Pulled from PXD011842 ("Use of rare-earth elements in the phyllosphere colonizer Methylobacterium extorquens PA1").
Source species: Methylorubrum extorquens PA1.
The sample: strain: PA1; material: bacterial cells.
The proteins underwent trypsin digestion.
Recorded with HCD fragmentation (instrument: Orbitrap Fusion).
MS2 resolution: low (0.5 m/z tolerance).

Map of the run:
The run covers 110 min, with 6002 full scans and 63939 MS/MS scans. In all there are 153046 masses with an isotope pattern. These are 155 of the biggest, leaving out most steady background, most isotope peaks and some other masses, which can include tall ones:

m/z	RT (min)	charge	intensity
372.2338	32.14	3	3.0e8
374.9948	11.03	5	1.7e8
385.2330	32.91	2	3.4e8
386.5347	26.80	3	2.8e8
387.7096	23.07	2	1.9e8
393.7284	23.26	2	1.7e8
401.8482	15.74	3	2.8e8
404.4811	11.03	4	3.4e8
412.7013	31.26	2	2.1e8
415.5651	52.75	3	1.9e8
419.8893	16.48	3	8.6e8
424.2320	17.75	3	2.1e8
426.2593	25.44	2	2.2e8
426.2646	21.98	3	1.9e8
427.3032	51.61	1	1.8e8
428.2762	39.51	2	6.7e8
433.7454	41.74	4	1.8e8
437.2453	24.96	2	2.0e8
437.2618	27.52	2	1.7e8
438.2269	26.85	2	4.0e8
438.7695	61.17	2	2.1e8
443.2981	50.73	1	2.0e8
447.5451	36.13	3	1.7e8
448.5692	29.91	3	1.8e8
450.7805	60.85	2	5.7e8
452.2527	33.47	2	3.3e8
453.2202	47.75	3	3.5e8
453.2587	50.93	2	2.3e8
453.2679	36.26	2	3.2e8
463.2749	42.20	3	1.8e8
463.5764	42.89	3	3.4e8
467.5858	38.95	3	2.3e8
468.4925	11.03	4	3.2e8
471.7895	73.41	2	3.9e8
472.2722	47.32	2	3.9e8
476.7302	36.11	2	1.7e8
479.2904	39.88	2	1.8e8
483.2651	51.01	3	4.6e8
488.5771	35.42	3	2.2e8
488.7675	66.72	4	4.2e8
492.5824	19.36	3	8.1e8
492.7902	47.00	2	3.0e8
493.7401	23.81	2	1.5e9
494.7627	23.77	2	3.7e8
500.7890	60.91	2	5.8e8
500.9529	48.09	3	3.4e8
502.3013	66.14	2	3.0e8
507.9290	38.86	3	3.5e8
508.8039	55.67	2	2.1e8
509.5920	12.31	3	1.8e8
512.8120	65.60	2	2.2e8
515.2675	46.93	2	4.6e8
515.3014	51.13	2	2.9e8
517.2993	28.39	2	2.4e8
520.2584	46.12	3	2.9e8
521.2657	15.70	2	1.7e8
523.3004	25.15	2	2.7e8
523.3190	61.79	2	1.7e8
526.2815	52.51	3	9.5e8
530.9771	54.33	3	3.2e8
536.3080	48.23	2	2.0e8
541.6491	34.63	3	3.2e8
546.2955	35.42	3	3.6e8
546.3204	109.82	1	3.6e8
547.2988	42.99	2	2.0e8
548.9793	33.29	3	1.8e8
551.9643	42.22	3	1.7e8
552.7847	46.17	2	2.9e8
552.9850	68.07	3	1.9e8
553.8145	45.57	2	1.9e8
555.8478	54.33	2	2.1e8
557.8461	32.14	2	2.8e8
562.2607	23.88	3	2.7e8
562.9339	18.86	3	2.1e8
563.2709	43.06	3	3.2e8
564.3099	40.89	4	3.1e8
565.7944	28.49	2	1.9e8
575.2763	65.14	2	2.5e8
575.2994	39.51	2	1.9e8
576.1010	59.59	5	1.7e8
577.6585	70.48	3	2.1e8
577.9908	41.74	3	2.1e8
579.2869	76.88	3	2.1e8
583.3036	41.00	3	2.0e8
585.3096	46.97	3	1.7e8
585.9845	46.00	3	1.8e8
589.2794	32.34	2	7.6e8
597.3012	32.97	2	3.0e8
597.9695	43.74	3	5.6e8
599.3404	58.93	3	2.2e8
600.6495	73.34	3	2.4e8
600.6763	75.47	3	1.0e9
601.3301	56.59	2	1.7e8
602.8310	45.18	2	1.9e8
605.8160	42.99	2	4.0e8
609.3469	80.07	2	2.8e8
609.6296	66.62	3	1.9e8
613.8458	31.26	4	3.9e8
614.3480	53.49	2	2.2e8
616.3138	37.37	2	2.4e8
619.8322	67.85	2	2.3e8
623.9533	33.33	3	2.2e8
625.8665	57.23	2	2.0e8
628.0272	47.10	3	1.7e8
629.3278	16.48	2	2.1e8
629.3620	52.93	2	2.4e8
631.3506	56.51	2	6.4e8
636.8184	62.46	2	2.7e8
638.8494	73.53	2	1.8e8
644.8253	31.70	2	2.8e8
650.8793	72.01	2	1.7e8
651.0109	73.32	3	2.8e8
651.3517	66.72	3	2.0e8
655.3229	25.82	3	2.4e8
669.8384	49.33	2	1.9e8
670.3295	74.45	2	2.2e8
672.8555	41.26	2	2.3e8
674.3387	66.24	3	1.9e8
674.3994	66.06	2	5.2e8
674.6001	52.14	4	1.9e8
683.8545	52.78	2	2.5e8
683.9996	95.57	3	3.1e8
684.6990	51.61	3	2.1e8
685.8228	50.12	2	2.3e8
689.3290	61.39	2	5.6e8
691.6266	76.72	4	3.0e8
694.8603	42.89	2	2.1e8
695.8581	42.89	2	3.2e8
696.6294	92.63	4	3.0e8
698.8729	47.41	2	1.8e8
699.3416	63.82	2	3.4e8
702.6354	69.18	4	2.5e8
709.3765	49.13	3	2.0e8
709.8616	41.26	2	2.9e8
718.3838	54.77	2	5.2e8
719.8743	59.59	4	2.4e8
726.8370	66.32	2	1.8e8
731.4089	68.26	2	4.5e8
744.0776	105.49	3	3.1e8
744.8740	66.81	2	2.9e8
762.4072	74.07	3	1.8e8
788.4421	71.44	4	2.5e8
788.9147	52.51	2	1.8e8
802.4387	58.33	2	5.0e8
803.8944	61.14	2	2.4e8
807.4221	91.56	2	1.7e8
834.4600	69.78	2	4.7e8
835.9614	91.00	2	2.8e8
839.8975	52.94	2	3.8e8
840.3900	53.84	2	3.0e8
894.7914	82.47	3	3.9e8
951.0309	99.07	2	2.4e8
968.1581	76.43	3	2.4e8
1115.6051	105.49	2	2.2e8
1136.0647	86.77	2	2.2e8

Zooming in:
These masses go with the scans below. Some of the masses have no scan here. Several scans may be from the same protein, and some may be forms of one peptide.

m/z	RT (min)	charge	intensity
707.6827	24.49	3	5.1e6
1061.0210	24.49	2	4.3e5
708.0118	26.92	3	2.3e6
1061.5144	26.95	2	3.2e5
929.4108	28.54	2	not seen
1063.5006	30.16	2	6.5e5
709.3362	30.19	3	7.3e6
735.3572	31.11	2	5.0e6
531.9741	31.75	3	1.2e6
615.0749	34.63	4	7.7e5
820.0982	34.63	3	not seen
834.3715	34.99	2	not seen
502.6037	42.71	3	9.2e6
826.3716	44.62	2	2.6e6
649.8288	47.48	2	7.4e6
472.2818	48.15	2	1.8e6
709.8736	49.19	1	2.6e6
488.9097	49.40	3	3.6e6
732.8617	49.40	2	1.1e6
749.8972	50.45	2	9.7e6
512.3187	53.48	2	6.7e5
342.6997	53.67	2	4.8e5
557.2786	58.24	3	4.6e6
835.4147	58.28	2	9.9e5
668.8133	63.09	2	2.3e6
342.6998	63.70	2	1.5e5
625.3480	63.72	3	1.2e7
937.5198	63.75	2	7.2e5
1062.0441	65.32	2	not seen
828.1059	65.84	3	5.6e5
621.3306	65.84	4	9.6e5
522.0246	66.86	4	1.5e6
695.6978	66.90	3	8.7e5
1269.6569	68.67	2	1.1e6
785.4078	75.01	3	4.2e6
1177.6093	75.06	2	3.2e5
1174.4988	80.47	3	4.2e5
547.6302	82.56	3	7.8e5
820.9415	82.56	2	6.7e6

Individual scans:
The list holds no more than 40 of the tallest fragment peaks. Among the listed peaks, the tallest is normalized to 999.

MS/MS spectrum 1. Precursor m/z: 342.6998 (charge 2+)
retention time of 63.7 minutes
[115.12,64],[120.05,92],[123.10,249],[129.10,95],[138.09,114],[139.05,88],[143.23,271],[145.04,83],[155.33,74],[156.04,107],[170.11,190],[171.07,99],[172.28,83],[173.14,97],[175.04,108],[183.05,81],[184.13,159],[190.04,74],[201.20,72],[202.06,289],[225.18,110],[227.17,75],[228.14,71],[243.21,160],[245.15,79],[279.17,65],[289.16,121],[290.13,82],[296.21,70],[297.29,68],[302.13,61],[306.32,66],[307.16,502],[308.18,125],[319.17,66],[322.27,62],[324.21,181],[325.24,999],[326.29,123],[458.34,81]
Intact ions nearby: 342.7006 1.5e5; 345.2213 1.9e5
ID: none found

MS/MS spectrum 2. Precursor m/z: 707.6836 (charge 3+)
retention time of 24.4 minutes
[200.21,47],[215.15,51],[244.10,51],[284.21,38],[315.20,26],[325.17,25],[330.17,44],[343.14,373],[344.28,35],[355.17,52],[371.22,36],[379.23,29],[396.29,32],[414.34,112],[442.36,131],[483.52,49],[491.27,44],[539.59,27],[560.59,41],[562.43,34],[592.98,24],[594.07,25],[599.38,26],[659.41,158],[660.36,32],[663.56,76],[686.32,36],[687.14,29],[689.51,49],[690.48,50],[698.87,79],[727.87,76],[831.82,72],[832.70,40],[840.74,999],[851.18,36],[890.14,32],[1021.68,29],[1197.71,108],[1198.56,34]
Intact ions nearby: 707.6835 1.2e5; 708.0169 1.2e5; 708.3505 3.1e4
ID: VDQVPEGAKPNGAAQPAGSGDR
Probability correct: 99%
Source protein: Acetyltransferase component of pyruvate dehydrogenase complex (Mchl_3017, B7KRB9, Methylorubrum extorquens)
Fragment assignments: 491.27: y5; 562.43: y6; 659.41: y7; 1197.71: y13; 599.38: y13++; 663.56: y14++; 698.87: y15++; 840.74: y18++; 890.14: y19++; 215.15: b2; 343.14: b3; 442.36: b4; 1021.68: b10; 325.17: b3-H2O; 315.20: a3; 414.34: a4; 660.36: y7 isotope; 1198.56: y13 isotope

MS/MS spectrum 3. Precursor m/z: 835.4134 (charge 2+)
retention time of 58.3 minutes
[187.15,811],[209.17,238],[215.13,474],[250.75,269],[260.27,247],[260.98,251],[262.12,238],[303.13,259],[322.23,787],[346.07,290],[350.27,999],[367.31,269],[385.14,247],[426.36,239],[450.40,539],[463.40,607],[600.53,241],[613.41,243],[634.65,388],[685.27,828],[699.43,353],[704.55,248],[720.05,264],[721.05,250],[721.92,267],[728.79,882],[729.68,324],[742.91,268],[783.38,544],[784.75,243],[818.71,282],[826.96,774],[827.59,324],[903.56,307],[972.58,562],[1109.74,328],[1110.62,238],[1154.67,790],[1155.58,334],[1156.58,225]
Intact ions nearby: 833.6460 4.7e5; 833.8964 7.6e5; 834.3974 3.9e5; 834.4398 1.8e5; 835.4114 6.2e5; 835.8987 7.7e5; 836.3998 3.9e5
ID: TLSTISNEMKDFAGR
Probability correct: 99%
Source protein: Acetyltransferase component of pyruvate dehydrogenase complex (Mchl_3017, B7KRB9, Methylorubrum extorquens)
Fragment assignments: 303.13: y3; 450.40: y4; 1154.67: y10; 634.65: y11++; 685.27: y12++; 728.79: y13++; 215.13: b2; 385.14: b4-H2O; 699.43: b7-H2O; 187.15: a2; 1155.58: y10 isotope

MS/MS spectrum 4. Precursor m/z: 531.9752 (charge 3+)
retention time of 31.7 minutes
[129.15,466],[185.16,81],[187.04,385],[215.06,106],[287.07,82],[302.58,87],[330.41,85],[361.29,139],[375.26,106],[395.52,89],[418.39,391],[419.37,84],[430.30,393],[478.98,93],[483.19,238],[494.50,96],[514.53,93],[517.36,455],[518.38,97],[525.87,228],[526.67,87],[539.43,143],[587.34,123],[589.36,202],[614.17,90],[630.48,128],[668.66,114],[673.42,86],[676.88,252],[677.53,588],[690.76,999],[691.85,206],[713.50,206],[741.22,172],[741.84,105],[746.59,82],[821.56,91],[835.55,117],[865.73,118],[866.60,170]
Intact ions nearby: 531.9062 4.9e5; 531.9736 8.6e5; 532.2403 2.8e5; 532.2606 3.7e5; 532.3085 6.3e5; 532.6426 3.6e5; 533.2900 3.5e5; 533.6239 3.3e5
ID: LKGRPPTDVLVGEGR
Probability correct: 99%
Source protein: Lipoprotein (KEC54_26630, A0AAX3WH09, Methylorubrum extorquens)
Fragment assignments: 361.29: y3; 418.39: y4; 517.36: y5; 630.48: y6; 676.88: y13++; 741.22: y14++; 494.50: y14+++; 865.73: b8; 483.19: b9++; 539.43: b10++; 419.37: y4 isotope; 518.38: y5 isotope

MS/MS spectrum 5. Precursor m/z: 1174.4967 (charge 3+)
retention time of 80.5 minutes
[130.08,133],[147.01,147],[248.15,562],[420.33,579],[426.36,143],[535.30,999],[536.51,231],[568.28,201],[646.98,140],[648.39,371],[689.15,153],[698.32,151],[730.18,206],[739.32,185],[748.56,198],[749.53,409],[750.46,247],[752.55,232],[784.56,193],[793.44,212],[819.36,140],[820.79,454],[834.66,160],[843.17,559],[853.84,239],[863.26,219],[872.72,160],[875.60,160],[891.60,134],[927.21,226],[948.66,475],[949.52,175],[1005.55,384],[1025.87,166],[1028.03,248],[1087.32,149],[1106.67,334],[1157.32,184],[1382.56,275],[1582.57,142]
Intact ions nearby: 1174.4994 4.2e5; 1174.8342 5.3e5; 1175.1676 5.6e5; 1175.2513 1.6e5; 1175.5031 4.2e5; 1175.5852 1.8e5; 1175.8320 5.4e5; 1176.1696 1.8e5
ID: AC[Carbamidomethyl]TDSGC[Carbamidomethyl]TLSC[Carbamidomethyl]DAGEVLASATC[Carbamidomethyl]QTGGAATLDGDTK
Probability correct: 90%
Source protein: a variant or close relative of Collagen-like protein (TK0001_5335, A0A2N9AX65, Methylorubrum extorquens)
Fragment assignments: 248.15: y2; 420.33: y4; 648.39: y6; 749.53: y7; 891.60: y9; 948.66: y10; 1005.55: y11; 1106.67: y12; 748.56: y15++; 863.26: y18++; 793.44: b15++; 843.17: b16++; 1382.56: b13-NH3; 535.30: y5 or b5; 750.46: y7 isotope; 949.52: y10 isotope

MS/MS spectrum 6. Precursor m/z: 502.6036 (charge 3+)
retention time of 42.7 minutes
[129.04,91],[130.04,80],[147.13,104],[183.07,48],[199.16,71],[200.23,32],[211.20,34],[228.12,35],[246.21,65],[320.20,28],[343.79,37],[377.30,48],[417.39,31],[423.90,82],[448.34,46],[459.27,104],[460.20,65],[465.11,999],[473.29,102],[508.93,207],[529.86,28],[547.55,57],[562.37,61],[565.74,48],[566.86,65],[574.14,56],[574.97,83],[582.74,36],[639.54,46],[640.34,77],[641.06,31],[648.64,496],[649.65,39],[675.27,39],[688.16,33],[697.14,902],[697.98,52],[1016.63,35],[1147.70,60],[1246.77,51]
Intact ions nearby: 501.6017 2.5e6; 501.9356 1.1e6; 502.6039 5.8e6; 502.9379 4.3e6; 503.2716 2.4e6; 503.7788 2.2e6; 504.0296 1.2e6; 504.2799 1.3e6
ID: LPYRPATC[Carbamidomethyl]VAMVK
Probability correct: 99%
Source protein: Collagen-like protein (TK0001_5335, A0A2N9AX65, Methylorubrum extorquens)
Fragment assignments: 147.13: y1; 246.21: y2; 377.30: y3; 448.34: y4; 547.55: y5; 566.86: y10++; 648.64: y11++; 697.14: y12++; 465.11: y12+++; 211.20: b2; 529.86: b9++; 129.04: y1-H2O; 228.12: y2-H2O; 639.54: y11-H2O++; 183.07: a2; 459.27: y12-H2O+++ or y12-NH3+++

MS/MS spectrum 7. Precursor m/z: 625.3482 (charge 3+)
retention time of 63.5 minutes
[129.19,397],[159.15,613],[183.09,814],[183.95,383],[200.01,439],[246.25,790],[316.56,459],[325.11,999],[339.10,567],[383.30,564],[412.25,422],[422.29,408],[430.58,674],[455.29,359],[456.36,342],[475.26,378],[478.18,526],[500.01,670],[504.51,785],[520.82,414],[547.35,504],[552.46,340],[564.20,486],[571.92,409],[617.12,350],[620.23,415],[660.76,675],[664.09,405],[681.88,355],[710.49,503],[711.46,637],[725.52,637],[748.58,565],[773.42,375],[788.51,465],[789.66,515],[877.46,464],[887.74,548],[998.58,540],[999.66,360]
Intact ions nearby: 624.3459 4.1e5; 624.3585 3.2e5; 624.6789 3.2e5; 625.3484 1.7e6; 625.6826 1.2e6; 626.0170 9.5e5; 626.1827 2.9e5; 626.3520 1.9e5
ID: AKAPSPPVQPIQIWDAR
Probability correct: 99%
Source protein: Collagen-like protein (TK0001_5335, A0A2N9AX65, Methylorubrum extorquens)
Fragment assignments: 246.25: y2; 547.35: y4; 788.51: y6; 998.58: y8; 500.01: y8++; 564.20: y9++; 710.49: y12++; 455.29: b5; 552.46: b6; 748.58: b8; 159.15: immonium W; 999.66: y8 isotope

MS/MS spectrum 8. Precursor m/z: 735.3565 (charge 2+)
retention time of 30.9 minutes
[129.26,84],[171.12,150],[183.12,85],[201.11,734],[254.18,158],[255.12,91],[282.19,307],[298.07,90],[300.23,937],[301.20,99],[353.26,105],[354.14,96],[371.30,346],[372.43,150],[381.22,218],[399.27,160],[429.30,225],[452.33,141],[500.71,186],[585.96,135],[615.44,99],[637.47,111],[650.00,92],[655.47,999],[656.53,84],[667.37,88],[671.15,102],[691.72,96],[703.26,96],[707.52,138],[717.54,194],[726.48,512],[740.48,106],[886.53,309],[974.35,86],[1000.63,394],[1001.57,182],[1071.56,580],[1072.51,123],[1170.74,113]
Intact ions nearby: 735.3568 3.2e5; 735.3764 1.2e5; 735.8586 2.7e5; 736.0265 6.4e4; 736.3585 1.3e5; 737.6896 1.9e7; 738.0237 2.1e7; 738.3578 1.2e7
ID: EAVVANC[Carbamidomethyl]APEGPAGK
Probability correct: 99%
Source protein: Collagen-like protein (TK0001_5335, A0A2N9AX65, Methylorubrum extorquens)
Fragment assignments: 429.30: y5; 655.47: y7; 886.53: y9; 1000.63: y10; 1071.56: y11; 1170.74: y12; 585.96: y12++; 671.15: y14++; 201.11: b2; 300.23: b3; 399.27: b4; 129.26: y1-H2O; 637.47: y7-H2O; 183.12: b2-H2O; 282.19: b3-H2O; 381.22: b4-H2O; 452.33: b5-H2O; 371.30: a4; 656.53: y7 isotope; 1001.57: y10 isotope; 1072.51: y11 isotope

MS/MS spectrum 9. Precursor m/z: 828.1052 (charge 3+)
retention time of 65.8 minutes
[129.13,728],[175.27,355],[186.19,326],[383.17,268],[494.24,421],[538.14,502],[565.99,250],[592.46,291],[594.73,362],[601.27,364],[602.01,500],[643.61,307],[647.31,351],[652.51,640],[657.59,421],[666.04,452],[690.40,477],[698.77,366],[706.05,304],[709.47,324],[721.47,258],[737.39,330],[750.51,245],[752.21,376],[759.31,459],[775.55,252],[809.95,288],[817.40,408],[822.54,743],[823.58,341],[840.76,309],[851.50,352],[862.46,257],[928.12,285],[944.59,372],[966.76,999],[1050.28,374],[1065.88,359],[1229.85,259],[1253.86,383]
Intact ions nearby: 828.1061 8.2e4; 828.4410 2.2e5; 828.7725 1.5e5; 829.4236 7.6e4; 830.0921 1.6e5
ID: KLKPEEYQGGVTSVSNLGMFGIK
Probability correct: 90%
Source protein: Acetyltransferase component of pyruvate dehydrogenase complex (Mchl_3017, B7KRB9, Methylorubrum extorquens)
Fragment assignments: 652.51: y6; 383.17: y7++; 966.76: y9; 1065.88: y10; 1253.86: y12; 565.99: b10++; 1229.85: b11; 666.04: b12++; 709.47: b13++; 759.31: b14++; 862.46: y8-NH3; 822.54: parent-H2O+++

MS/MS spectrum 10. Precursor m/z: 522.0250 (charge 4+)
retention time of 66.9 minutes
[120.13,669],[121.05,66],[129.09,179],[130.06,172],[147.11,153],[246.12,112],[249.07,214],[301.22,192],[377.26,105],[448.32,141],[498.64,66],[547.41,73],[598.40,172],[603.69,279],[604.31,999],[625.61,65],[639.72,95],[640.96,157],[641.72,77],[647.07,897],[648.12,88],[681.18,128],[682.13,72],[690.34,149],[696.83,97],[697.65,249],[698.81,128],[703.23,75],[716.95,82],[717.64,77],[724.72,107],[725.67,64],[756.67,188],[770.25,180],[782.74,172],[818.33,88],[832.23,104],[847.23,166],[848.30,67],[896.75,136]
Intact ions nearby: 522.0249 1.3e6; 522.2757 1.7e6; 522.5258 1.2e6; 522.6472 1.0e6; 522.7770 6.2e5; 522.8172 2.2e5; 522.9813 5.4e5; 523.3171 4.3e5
Compared with scan 6, the neutral mass is about 579.28 Da heavier. The peaks in common include scan 6's y1, y2, y3, y4, y5 and y12++.
ID: FEFRLPYRPATC[Carbamidomethyl]VAMVK
Probability correct: 99%
Source protein: Collagen-like protein (TK0001_5335, A0A2N9AX65, Methylorubrum extorquens)
Fragment assignments: 147.11: y1; 246.12: y2; 377.26: y3; 448.32: y4; 547.41: y5; 696.83: y12++; 604.31: b9++; 770.25: b12++; 129.09: y1-H2O; 249.07: a2; 647.07: y16+++ or b16+++; 690.34: y6-NH3 or b11++; 120.13: immonium F

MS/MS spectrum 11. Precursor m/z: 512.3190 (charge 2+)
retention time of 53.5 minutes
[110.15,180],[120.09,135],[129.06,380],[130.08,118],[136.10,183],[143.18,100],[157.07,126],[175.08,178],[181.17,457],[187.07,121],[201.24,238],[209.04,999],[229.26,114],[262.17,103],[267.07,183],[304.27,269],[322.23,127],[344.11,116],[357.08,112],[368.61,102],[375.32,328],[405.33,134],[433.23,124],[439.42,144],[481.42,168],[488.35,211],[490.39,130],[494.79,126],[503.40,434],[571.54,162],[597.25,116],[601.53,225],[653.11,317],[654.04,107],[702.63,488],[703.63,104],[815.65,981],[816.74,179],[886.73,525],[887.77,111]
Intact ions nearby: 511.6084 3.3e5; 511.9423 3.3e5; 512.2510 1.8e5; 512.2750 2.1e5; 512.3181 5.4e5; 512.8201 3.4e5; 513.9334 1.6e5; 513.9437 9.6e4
ID: HALTLLSLR
Probability correct: 99%
Source protein: DNA-directed DNA polymerase (KEC54_09115, A0AAX3WM82, Methylorubrum extorquens)
Fragment assignments: 175.08: y1; 375.32: y3; 488.35: y4; 601.53: y5; 702.63: y6; 815.65: y7; 886.73: y8; 209.04: b2; 322.23: b3; 157.07: y1-H2O; 304.27: b3-H2O; 405.33: b4-H2O; 181.17: a2; 503.40: parent-H2O++; 703.63: y6 isotope; 816.74: y7 isotope; 887.77: y8 isotope

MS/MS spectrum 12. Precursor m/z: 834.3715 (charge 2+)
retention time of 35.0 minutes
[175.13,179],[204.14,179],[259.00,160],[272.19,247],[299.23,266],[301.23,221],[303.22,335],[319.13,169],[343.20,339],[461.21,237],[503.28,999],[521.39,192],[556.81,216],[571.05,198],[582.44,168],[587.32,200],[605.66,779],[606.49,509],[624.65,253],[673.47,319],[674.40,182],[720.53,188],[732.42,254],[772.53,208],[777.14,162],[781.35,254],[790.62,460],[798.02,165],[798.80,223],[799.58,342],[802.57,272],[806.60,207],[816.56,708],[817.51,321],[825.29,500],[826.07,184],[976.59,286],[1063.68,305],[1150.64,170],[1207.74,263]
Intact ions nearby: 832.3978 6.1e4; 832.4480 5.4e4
ID: ASC[Carbamidomethyl]AAGSSGM[Oxidation]VGIC[Carbamidomethyl]ARP
Probability correct: 99%
Source protein: Collagen-like protein (TK0001_5335, A0A2N9AX65, Methylorubrum extorquens)
Fragment assignments: 272.19: y2; 343.20: y3; 503.28: y4; 673.47: y6; 772.53: y7; 976.59: y9; 1063.68: y10; 1150.64: y11; 1207.74: y12; 319.13: b3; 461.21: b5; 777.14: b16++; 301.23: b3-H2O; 587.32: b7-H2O; 825.29: parent-H2O++

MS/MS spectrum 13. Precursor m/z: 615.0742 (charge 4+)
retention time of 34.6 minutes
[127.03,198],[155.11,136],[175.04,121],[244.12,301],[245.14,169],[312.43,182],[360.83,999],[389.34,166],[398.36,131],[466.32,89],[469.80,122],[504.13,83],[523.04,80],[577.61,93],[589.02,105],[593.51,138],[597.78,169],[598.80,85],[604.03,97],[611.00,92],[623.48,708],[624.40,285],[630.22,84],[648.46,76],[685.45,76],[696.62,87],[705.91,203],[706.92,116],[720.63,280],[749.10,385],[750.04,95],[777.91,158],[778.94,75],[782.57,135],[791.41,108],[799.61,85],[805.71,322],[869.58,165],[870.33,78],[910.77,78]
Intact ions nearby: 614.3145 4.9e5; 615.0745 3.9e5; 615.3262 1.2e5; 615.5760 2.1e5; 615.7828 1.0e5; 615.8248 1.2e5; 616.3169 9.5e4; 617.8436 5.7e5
ID: GEQGLKGETGPKGEAGLAGPPGAPGPK
Probability correct: 90%
Source protein: Collagen-like protein (TK0001_5335, A0A2N9AX65, Methylorubrum extorquens)
Fragment assignments: 244.12: y2; 398.36: y4; 623.48: y7; 312.43: y7++; 360.83: y8++; 389.34: y9++; 799.61: b8; 749.10: b16++; 805.71: b17++; 869.58: b19++; 782.57: b8-NH3; 720.63: y8 or b15++; 611.00: parent-H2O++++; 624.40: y7 isotope

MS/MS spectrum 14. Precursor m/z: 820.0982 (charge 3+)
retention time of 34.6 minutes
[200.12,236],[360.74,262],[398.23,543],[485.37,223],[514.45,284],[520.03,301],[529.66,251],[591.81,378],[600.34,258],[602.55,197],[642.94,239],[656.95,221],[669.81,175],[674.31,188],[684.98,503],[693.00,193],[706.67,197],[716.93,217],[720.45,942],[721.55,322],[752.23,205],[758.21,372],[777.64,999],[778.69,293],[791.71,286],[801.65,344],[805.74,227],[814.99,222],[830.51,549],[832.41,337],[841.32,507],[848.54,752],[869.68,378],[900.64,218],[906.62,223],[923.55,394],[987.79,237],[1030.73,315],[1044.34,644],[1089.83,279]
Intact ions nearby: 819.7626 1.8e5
ID: GEQGLKGETGPKGEAGLAGPPGAPGPK via the M+1 peak
Probability correct: 90%
Source protein: Collagen-like protein (TK0001_5335, A0A2N9AX65, Methylorubrum extorquens)
Fragment assignments: 398.23: y4; 720.45: y8; 360.74: y8++; 777.64: y9; 848.54: y10; 1089.83: y13; 520.03: y18+++; 758.21: y25+++; 485.37: b5; 900.64: b9; 591.81: b12++; 684.98: b14++; 805.74: b17++; 841.32: b18++; 869.68: b19++; 1030.73: b23++; 721.55: y8 isotope; 778.69: y9 isotope

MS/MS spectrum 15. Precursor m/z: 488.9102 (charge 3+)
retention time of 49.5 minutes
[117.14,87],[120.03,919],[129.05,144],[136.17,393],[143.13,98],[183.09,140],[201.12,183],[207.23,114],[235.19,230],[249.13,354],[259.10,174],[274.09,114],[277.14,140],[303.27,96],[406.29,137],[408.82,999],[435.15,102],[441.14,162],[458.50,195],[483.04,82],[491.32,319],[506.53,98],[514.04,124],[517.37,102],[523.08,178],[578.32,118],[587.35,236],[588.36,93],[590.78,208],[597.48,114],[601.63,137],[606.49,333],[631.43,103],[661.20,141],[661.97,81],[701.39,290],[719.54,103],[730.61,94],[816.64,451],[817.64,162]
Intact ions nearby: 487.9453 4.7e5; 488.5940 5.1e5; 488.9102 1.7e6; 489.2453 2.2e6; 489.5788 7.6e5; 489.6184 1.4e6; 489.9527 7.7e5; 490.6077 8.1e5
ID: GSFEEVPLDGMRK
Probability correct: 99%
Source protein: Acetyltransferase component of pyruvate dehydrogenase complex (Mchl_3017, B7KRB9, Methylorubrum extorquens)
Fragment assignments: 303.27: y2; 491.32: y4; 606.49: y5; 719.54: y6; 816.64: y7; 408.82: y7++; 458.50: y8++; 523.08: y9++; 587.35: y10++; 661.20: y11++; 441.14: y11+++; 631.43: b6-H2O; 117.14: a2; 120.03: immonium F; 817.64: y7 isotope

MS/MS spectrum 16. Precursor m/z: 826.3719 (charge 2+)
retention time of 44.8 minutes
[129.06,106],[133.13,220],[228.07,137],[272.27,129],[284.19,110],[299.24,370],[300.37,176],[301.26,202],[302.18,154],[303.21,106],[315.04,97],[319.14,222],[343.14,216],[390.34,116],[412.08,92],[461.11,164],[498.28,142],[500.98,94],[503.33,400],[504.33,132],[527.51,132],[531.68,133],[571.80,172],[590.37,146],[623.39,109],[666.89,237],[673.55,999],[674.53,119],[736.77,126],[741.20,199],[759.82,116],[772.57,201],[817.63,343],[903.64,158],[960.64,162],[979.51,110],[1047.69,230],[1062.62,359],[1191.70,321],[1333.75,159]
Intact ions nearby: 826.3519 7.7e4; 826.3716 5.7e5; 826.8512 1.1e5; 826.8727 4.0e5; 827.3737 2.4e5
Against scan 12, the neutral mass is about 16.00 Da lighter. Recurring here: scan 12's b3, b5, y2, y3, y4, y6 and y7. Moved by the same mass: that scan's y9 to 960.64, y10 to 1047.69, y12 to 1191.70.
ID: ASC[Carbamidomethyl]AAGSSGMVGIC[Carbamidomethyl]ARP
Probability correct: 99%
Source protein: Collagen-like protein (TK0001_5335, A0A2N9AX65, Methylorubrum extorquens)
Fragment assignments: 272.27: y2; 343.14: y3; 503.33: y4; 673.55: y6; 772.57: y7; 903.64: y8; 960.64: y9; 1047.69: y10; 1191.70: y12; 1333.75: y14; 319.14: b3; 390.34: b4; 461.11: b5; 979.51: b11; 301.26: b3-H2O; 817.63: parent-H2O++; 504.33: y4 isotope; 674.53: y6 isotope

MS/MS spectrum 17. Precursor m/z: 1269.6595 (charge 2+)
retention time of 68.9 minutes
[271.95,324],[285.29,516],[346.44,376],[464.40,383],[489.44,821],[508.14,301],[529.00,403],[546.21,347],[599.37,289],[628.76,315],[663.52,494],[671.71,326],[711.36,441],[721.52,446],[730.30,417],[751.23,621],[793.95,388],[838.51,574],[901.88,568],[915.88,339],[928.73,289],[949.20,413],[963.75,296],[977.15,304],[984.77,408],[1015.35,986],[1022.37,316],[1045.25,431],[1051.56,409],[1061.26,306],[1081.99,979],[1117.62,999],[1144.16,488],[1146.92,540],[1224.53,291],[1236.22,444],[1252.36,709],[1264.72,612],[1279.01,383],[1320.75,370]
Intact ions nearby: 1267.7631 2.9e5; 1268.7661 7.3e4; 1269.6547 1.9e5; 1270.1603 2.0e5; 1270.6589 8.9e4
ID: unknown

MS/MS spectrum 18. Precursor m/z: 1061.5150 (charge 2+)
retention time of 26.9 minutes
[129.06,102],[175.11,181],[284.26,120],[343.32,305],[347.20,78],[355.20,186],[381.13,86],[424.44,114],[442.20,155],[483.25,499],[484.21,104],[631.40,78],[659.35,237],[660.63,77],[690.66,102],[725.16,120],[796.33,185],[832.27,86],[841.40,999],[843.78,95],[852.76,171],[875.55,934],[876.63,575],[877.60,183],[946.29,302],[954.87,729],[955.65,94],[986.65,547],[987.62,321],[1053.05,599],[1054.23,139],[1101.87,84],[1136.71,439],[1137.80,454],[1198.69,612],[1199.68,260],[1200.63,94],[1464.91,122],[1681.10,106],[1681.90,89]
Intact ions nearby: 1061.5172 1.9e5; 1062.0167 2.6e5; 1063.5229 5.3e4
Relative to scan 2, this peptide measures about 0.99 Da heavier. The peaks in common include that scan's b3, b4 and y7.
ID: VDQVPEGAKPN[Deamidated]GAAQPAGSGDR
Probability correct: 95%
Source protein: Acetyltransferase component of pyruvate dehydrogenase complex (Mchl_3017, B7KRB9, Methylorubrum extorquens)
Fragment assignments: 175.11: y1; 347.20: y3; 659.35: y7; 986.65: y11; 1198.69: y13; 1681.10: y18; 954.87: y20++; 343.32: b3; 442.20: b4; 725.16: b7; 796.33: b8; 1136.71: b11; 690.66: y15-H2O++; 424.44: b4-H2O; 841.40: y18++ or y9-NH3; 987.62: y11 isotope; 1199.68: y13 isotope; 1681.90: y18 isotope

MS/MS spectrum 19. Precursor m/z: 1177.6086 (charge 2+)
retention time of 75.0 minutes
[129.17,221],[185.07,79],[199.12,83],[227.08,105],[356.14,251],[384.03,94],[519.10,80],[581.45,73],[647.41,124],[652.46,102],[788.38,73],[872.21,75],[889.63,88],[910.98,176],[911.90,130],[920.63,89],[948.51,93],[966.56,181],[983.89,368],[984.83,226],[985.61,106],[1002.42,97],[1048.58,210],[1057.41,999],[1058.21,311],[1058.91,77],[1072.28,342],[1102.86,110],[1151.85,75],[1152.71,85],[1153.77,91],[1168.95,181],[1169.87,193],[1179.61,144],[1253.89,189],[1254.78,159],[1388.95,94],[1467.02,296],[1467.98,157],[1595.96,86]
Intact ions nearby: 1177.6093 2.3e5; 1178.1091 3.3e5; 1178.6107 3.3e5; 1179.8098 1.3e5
Against scan 9, the neutral mass is about 128.09 Da lighter. Shared peaks include scan 9's y6, y9 and y12.
ID: LKPEEYQGGVTSVSNLGMFGIK
Probability correct: 90%
Source protein: Acetyltransferase component of pyruvate dehydrogenase complex (Mchl_3017, B7KRB9, Methylorubrum extorquens)
Fragment assignments: 652.46: y6; 966.56: y9; 1152.71: y11; 1253.89: y12; 1467.02: y15; 1057.41: y20++; 1002.42: b9; 1388.95: b13; 129.17: y1-H2O; 948.51: y9-H2O; 1168.95: parent-H2O++; 1254.78: y12 isotope; 1467.98: y15 isotope

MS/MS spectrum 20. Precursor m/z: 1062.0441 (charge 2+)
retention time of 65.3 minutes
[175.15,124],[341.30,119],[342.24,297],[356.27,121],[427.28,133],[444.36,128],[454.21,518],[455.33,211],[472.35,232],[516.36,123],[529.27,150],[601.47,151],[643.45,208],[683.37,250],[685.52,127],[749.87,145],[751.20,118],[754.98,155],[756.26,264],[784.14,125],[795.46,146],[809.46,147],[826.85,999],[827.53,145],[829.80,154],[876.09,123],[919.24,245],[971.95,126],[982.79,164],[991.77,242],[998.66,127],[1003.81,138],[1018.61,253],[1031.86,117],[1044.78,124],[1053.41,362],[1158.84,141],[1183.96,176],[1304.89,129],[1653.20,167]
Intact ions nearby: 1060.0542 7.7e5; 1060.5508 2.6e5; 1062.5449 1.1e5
ID: AASGGGAPAGLSLDQVKGFYEK
Probability correct: 60%
Source protein: Acetyltransferase component of pyruvate dehydrogenase complex (Mchl_3017, B7KRB9, Methylorubrum extorquens), if the peptide is right
Fragment assignments: 643.45: y5; 998.66: y8; 826.85: y15++; 919.24: y18++; 472.35: b7; 454.21: b7-H2O; 444.36: a7; 1053.41: parent-H2O++; 455.33: b7-H2O isotope

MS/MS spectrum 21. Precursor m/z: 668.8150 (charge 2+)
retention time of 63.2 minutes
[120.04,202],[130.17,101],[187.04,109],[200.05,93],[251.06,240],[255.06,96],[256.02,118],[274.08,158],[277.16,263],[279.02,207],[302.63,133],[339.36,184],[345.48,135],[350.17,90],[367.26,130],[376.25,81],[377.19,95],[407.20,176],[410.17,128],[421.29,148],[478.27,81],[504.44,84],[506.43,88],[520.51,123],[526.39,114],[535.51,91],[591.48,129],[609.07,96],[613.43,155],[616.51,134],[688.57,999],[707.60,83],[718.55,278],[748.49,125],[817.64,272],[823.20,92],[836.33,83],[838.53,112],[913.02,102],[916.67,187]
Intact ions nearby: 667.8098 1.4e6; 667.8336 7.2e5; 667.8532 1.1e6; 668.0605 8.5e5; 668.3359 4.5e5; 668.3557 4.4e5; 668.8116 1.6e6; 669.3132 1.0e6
Compared with scan 15, the neutral mass is about 128.09 Da lighter. Shifted by that mass: scan 15's y5 to 478.27 (y4 here), y6 to 591.48 (y5 here), y7 to 688.57 (y6 here).
ID: GSFEEVPLDGMR
Probability correct: 90%
Source protein: Acetyltransferase component of pyruvate dehydrogenase complex (Mchl_3017, B7KRB9, Methylorubrum extorquens)
Fragment assignments: 478.27: y4; 591.48: y5; 688.57: y6; 916.67: y8; 421.29: b4; 120.04: immonium F

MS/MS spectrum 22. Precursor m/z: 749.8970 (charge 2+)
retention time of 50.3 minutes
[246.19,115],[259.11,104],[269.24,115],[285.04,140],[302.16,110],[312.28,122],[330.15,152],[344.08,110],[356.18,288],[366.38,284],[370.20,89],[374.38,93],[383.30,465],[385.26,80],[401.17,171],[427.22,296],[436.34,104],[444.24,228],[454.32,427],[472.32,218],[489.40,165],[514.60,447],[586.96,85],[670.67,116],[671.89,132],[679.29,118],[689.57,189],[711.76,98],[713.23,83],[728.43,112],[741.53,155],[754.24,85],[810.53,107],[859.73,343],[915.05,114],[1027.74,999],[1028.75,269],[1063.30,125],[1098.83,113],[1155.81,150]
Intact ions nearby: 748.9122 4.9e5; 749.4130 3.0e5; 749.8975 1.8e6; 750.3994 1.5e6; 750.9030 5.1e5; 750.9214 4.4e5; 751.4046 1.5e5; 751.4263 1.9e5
ID: AASGGGAPAGLSLDQVK
Probability correct: 99%
Source protein: Acetyltransferase component of pyruvate dehydrogenase complex (Mchl_3017, B7KRB9, Methylorubrum extorquens)
Fragment assignments: 246.19: y2; 374.38: y3; 489.40: y4; 689.57: y6; 859.73: y8; 1027.74: y10; 514.60: y10++; 1098.83: y11; 1155.81: y12; 344.08: b5; 401.17: b6; 472.32: b7; 810.53: b11; 269.24: b4-H2O; 383.30: b6-H2O; 454.32: b7-H2O; 444.24: a7; 679.29: y15++ or b10-H2O; 1028.75: y10 isotope

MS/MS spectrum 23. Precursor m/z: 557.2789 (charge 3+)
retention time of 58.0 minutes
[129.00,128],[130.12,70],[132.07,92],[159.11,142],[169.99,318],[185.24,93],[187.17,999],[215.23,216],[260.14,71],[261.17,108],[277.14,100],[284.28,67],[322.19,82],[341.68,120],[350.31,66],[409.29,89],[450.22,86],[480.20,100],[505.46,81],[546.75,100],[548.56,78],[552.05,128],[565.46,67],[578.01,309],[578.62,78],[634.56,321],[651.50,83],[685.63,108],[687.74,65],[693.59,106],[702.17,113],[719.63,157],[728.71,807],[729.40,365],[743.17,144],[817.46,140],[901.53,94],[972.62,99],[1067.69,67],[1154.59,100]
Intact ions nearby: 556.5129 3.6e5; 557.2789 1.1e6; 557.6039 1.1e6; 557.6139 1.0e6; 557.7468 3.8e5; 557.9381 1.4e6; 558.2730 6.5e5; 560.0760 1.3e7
Same neutral mass as scan 3, at another charge and at about the same time. Shared peaks include that scan's b2, y4, y10, y11++ and y13++.
ID: TLSTISNEMKDFAGR
Probability correct: 99%
Source protein: Acetyltransferase component of pyruvate dehydrogenase complex (Mchl_3017, B7KRB9, Methylorubrum extorquens)
Fragment assignments: 450.22: y4; 565.46: y5; 693.59: y6; 1067.69: y9; 1154.59: y10; 578.01: y10++; 634.56: y11++; 728.71: y13++; 215.23: b2; 284.28: b3-H2O; 350.31: b7-H2O++; 187.17: a2; 480.20: b9-H2O++ or y13-H2O+++; 719.63: y13-H2O++ or b13++

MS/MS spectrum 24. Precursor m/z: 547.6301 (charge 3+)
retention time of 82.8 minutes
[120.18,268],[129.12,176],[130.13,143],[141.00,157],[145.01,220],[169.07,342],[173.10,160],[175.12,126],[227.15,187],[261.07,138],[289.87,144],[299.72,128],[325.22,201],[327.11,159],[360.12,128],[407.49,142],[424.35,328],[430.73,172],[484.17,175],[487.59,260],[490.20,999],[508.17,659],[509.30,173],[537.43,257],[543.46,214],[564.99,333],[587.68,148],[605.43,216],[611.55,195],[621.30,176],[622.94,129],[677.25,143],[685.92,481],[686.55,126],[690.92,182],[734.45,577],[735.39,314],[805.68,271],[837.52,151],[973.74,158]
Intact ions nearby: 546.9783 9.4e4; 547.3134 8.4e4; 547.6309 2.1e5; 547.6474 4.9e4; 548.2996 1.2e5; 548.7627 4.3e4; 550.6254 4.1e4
ID: PINVLMPALSPTMEK
Probability correct: 99%
Source protein: Acetyltransferase component of pyruvate dehydrogenase complex (Mchl_3017, B7KRB9, Methylorubrum extorquens)
Fragment assignments: 508.17: y4; 605.43: y5; 487.59: y9++; 325.22: b3; 424.35: b4; 537.43: b5; 129.12: y1-H2O; 509.30: y4 isotope

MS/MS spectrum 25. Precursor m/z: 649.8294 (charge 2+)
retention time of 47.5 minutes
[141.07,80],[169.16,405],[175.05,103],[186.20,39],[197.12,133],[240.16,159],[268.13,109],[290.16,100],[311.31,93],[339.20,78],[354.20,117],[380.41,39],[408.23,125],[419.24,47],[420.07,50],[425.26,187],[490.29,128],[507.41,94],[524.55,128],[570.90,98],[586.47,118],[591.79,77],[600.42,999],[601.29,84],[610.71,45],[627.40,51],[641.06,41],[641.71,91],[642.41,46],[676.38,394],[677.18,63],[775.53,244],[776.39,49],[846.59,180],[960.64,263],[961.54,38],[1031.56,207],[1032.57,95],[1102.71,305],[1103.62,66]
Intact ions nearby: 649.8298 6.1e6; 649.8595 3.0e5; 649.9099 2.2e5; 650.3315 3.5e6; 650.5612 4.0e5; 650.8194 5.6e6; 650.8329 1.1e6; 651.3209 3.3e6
ID: VPAANAVWAEDR
Probability correct: 99%
Source protein: Acetyltransferase component of pyruvate dehydrogenase complex (Mchl_3017, B7KRB9, Methylorubrum extorquens)
Fragment assignments: 175.05: y1; 290.16: y2; 419.24: y3; 490.29: y4; 676.38: y5; 775.53: y6; 846.59: y7; 960.64: y8; 1031.56: y9; 1102.71: y10; 600.42: y11++; 197.12: b2; 268.13: b3; 339.20: b4; 524.55: b6; 169.16: a2; 240.16: a3; 311.31: a4; 425.26: a5; 507.41: b6-NH3 or y9-H2O++; 641.06: parent-H2O++; 641.71: parent-NH3++; 677.18: y5 isotope; 776.39: y6 isotope; 961.54: y8 isotope; 1032.57: y9 isotope; 1103.62: y10 isotope

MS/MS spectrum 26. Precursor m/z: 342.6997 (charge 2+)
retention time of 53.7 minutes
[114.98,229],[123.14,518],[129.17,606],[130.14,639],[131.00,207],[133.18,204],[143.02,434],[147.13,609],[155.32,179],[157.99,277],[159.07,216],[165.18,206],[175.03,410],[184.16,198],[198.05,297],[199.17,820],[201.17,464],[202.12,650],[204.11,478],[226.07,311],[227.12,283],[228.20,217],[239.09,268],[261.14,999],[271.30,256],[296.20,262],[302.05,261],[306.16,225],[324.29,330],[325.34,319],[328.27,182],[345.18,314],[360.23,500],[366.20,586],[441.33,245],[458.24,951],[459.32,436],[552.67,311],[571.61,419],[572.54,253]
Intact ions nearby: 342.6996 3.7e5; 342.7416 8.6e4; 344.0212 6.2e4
ID: ILPASSP
Probability correct: 30%
Source protein: 8-amino-7-oxononanoate synthase (KEC54_23640, A0AAX3WFP7, Methylorubrum extorquens), if the peptide is right
Fragment assignments: 458.24: y5; 324.29: b3; 306.16: b3-H2O; 199.17: a2; 296.20: a3

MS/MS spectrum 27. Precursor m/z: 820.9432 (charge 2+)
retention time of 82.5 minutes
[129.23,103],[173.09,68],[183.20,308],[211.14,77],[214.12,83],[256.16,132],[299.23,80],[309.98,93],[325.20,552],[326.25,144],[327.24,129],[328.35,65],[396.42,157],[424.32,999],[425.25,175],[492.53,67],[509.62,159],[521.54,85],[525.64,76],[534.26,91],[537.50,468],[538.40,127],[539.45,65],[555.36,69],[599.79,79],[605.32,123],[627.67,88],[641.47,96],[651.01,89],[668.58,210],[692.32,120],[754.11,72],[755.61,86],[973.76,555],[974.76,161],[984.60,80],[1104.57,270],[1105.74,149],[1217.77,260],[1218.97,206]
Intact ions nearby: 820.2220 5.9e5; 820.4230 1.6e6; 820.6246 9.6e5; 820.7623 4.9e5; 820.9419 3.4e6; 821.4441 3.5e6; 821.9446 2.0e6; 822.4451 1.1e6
The same neutral mass as scan 24, at another charge and at about the same time. The peaks in common include that scan's b3, b4, b5 and y5.
ID: PINVLMPALSPTMEK
Probability correct: 99%
Source protein: Acetyltransferase component of pyruvate dehydrogenase complex (Mchl_3017, B7KRB9, Methylorubrum extorquens)
Fragment assignments: 605.32: y5; 692.32: y6; 973.76: y9; 1104.57: y10; 1217.77: y11; 211.14: b2; 325.20: b3; 424.32: b4; 537.50: b5; 668.58: b6; 129.23: y1-H2O; 183.20: a2; 396.42: a4; 425.25: b4 isotope; 538.40: b5 isotope; 974.76: y9 isotope; 1105.74: y10 isotope; 1218.97: y11 isotope

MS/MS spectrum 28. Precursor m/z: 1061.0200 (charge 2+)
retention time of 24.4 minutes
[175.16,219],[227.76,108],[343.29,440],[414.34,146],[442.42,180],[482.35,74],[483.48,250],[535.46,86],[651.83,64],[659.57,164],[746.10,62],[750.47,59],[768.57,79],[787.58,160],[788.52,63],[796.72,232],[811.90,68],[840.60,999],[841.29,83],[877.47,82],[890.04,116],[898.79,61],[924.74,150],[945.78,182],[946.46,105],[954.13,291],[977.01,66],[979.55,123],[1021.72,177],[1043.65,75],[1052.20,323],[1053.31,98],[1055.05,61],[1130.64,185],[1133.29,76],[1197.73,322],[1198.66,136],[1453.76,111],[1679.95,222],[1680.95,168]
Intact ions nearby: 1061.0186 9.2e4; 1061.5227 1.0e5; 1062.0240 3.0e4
The same neutral mass as scan 2, in a different charge state and at about the same time. Recurring here: that scan's b3, b4, b10, y7, y13 and y19++.
ID: VDQVPEGAKPNGAAQPAGSGDR
Probability correct: 90%
Source protein: Acetyltransferase component of pyruvate dehydrogenase complex (Mchl_3017, B7KRB9, Methylorubrum extorquens)
Fragment assignments: 175.16: y1; 659.57: y7; 787.58: y8; 1197.73: y13; 1453.76: y16; 1679.95: y18; 890.04: y19++; 954.13: y20++; 343.29: b3; 442.42: b4; 796.72: b8; 924.74: b9; 1021.72: b10; 414.34: a4; 768.57: a8; 840.60: y18++ or y9-H2O; 1052.20: parent-H2O++; 788.52: y8 isotope; 1198.66: y13 isotope; 1680.95: y18 isotope

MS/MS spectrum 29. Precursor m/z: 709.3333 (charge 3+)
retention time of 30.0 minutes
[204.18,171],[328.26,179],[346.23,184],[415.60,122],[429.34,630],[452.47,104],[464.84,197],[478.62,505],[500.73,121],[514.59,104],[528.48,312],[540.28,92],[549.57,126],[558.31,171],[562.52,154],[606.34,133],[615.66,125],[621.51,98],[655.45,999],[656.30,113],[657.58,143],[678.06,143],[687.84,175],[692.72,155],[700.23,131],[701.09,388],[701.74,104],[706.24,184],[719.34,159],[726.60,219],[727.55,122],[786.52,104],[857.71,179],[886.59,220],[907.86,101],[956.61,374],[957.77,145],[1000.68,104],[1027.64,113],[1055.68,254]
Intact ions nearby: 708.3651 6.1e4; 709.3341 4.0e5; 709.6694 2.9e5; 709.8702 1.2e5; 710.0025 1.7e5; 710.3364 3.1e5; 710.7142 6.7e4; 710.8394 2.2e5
Against scan 8, the neutral mass is about 656.28 Da heavier. Shared peaks include that scan's y5, y7, y9 and y10. Moved by the same mass: scan 8's b2 to 857.71 (b8 here), b3 to 956.61 (b9 here), b4 to 1055.68 (b10 here).
ID: AGENEREAVVANC[Carbamidomethyl]APEGPAGK
Probability correct: 99%
Source protein: Collagen-like protein (TK0001_5335, A0A2N9AX65, Methylorubrum extorquens)
Fragment assignments: 204.18: y2; 429.34: y5; 558.31: y6; 655.45: y7; 726.60: y8; 886.59: y9; 1000.68: y10; 500.73: y10++; 657.58: b6; 786.52: b7; 857.71: b8; 956.61: b9; 1055.68: b10; 528.48: b10++; 701.09: b13++; 656.30: y7 isotope; 727.55: y8 isotope; 957.77: b9 isotope

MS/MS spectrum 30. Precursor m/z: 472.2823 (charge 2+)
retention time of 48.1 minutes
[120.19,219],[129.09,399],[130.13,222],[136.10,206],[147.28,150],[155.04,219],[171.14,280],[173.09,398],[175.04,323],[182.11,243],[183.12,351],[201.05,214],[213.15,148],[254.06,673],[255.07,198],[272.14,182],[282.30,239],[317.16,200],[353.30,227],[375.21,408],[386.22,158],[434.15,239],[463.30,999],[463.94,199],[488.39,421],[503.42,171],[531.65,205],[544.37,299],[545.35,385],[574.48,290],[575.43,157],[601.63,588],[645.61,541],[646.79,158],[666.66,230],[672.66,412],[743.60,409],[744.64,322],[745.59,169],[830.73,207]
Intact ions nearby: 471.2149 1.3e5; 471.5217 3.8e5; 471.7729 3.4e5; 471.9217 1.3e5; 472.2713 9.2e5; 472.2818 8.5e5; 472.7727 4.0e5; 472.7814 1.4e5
ID: LSAAILAER
Probability correct: 99%
Source protein: Branched-chain amino acid ABC transporter substrate-binding protein (BK022_13670, A0A1S1P8I7, Methylorubrum extorquens)
Fragment assignments: 175.04: y1; 375.21: y3; 488.39: y4; 601.63: y5; 672.66: y6; 743.60: y7; 830.73: y8; 201.05: b2; 272.14: b3; 183.12: b2-H2O; 173.09: a2; 463.30: parent-H2O++

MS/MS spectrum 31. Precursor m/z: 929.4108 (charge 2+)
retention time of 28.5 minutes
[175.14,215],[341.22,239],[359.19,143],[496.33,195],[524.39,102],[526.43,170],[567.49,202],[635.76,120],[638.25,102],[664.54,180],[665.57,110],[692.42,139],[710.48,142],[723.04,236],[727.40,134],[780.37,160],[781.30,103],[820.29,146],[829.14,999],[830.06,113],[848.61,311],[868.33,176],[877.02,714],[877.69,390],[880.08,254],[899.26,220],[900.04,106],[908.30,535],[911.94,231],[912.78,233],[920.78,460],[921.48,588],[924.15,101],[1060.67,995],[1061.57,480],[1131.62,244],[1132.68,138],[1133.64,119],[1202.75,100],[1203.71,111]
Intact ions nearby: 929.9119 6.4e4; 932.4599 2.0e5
ID: [Carbamyl]-GTPDQNAAPDGSHASYAR
Probability correct: 40%
Source protein: Acetyltransferase component of pyruvate dehydrogenase complex (Mchl_3017, B7KRB9, Methylorubrum extorquens), if the peptide is right
Fragment assignments: 175.14: y1; 496.33: y4; 567.49: y5; 848.61: y8; 1060.67: y10; 1131.62: y11; 1202.75: y12; 723.04: y14++; 829.14: y16++; 727.40: b7; 524.39: b5-H2O; 638.25: b6-H2O; 710.48: b7-NH3; 780.37: b8-H2O or y15++; 920.78: parent-H2O++; 1061.57: y10 isotope; 1132.68: y11 isotope

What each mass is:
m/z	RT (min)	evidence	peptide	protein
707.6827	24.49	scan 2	VDQVPEGAKPNGAAQPAGSGDR	Acetyltransferase component of pyruvate dehydrogenase complex (B7KRB9)
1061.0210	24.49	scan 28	VDQVPEGAKPNGAAQPAGSGDR	Acetyltransferase component of pyruvate dehydrogenase complex (B7KRB9)
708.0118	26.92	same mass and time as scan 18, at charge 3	VDQVPEGAKPN[Deamidated]GAAQPAGSGDR	Acetyltransferase component of pyruvate dehydrogenase complex (B7KRB9)
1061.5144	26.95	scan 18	VDQVPEGAKPN[Deamidated]GAAQPAGSGDR	Acetyltransferase component of pyruvate dehydrogenase complex (B7KRB9)
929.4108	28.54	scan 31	[Carbamyl]-GTPDQNAAPDGSHASYAR (only a guess)	Acetyltransferase component of pyruvate dehydrogenase complex (B7KRB9), if the peptide is right
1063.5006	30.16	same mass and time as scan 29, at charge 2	AGENEREAVVANC[Carbamidomethyl]APEGPAGK	Collagen-like protein (A0A2N9AX65)
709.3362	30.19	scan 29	AGENEREAVVANC[Carbamidomethyl]APEGPAGK	Collagen-like protein (A0A2N9AX65)
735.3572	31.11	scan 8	EAVVANC[Carbamidomethyl]APEGPAGK	Collagen-like protein (A0A2N9AX65)
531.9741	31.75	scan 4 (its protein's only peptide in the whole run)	LKGRPPTDVLVGEGR	Lipoprotein (A0AAX3WH09) (rests on one peptide)
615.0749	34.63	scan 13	GEQGLKGETGPKGEAGLAGPPGAPGPK	Collagen-like protein (A0A2N9AX65)
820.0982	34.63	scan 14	GEQGLKGETGPKGEAGLAGPPGAPGPK via the M+1 peak	Collagen-like protein (A0A2N9AX65)
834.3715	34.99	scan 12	ASC[Carbamidomethyl]AAGSSGM[Oxidation]VGIC[Carbamidomethyl]ARP	Collagen-like protein (A0A2N9AX65)
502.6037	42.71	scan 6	LPYRPATC[Carbamidomethyl]VAMVK	Collagen-like protein (A0A2N9AX65)
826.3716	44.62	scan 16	ASC[Carbamidomethyl]AAGSSGMVGIC[Carbamidomethyl]ARP	Collagen-like protein (A0A2N9AX65)
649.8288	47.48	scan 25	VPAANAVWAEDR	Acetyltransferase component of pyruvate dehydrogenase complex (B7KRB9)
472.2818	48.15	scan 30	LSAAILAER	Branched-chain amino acid ABC transporter substrate-binding protein (A0A1S1P8I7)
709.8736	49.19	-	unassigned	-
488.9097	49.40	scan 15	GSFEEVPLDGMRK	Acetyltransferase component of pyruvate dehydrogenase complex (B7KRB9)
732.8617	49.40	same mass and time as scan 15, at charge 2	GSFEEVPLDGMRK	Acetyltransferase component of pyruvate dehydrogenase complex (B7KRB9)
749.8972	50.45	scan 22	AASGGGAPAGLSLDQVK	Acetyltransferase component of pyruvate dehydrogenase complex (B7KRB9)
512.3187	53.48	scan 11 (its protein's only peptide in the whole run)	HALTLLSLR	DNA-directed DNA polymerase (A0AAX3WM82) (rests on one peptide)
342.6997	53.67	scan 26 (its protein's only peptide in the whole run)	ILPASSP (only a guess)	8-amino-7-oxononanoate synthase (A0AAX3WFP7), if the peptide is right (rests on one peptide)
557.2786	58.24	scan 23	TLSTISNEMKDFAGR	Acetyltransferase component of pyruvate dehydrogenase complex (B7KRB9)
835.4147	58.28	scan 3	TLSTISNEMKDFAGR	Acetyltransferase component of pyruvate dehydrogenase complex (B7KRB9)
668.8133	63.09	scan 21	GSFEEVPLDGMR	Acetyltransferase component of pyruvate dehydrogenase complex (B7KRB9)
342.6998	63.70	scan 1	unassigned	-
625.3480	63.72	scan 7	AKAPSPPVQPIQIWDAR	Collagen-like protein (A0A2N9AX65)
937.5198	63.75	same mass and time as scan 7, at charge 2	AKAPSPPVQPIQIWDAR	Collagen-like protein (A0A2N9AX65)
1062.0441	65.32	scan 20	AASGGGAPAGLSLDQVKGFYEK (uncertain)	Acetyltransferase component of pyruvate dehydrogenase complex (B7KRB9), if the peptide is right
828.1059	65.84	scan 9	KLKPEEYQGGVTSVSNLGMFGIK	Acetyltransferase component of pyruvate dehydrogenase complex (B7KRB9)
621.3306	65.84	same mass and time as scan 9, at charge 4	KLKPEEYQGGVTSVSNLGMFGIK	Acetyltransferase component of pyruvate dehydrogenase complex (B7KRB9)
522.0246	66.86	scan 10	FEFRLPYRPATC[Carbamidomethyl]VAMVK	Collagen-like protein (A0A2N9AX65)
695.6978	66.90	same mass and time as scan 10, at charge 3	FEFRLPYRPATC[Carbamidomethyl]VAMVK	Collagen-like protein (A0A2N9AX65)
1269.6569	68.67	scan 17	unassigned	-
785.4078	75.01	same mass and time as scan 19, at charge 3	LKPEEYQGGVTSVSNLGMFGIK	Acetyltransferase component of pyruvate dehydrogenase complex (B7KRB9)
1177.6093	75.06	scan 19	LKPEEYQGGVTSVSNLGMFGIK	Acetyltransferase component of pyruvate dehydrogenase complex (B7KRB9)
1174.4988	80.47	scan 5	AC[Carbamidomethyl]TDSGC[Carbamidomethyl]TLSC[Carbamidomethyl]DAGEVLASATC[Carbamidomethyl]QTGGAATLDGDTK	a variant or close relative of Collagen-like protein (A0A2N9AX65)
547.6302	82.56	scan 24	PINVLMPALSPTMEK	Acetyltransferase component of pyruvate dehydrogenase complex (B7KRB9)
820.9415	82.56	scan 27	PINVLMPALSPTMEK	Acetyltransferase component of pyruvate dehydrogenase complex (B7KRB9)

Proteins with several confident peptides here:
- Scans 2, 3, 9, 15, 18, 19, 21, 22, 23, 24, 25, 27 and 28: 9 peptides of Acetyltransferase component of pyruvate dehydrogenase complex (Mchl_3017, B7KRB9, Methylorubrum extorquens). These scans cover residues 2-16, 123-144, 215-231, 237-249, 316-327, 358-372 and 377-399 of its 470 residues. Scans 20 and 31 may belong here too.
- Scans 5, 6, 7, 8, 10, 12, 13, 14, 16 and 29: 8 peptides of Collagen-like protein (TK0001_5335, A0A2N9AX65, Methylorubrum extorquens) or of its close relatives.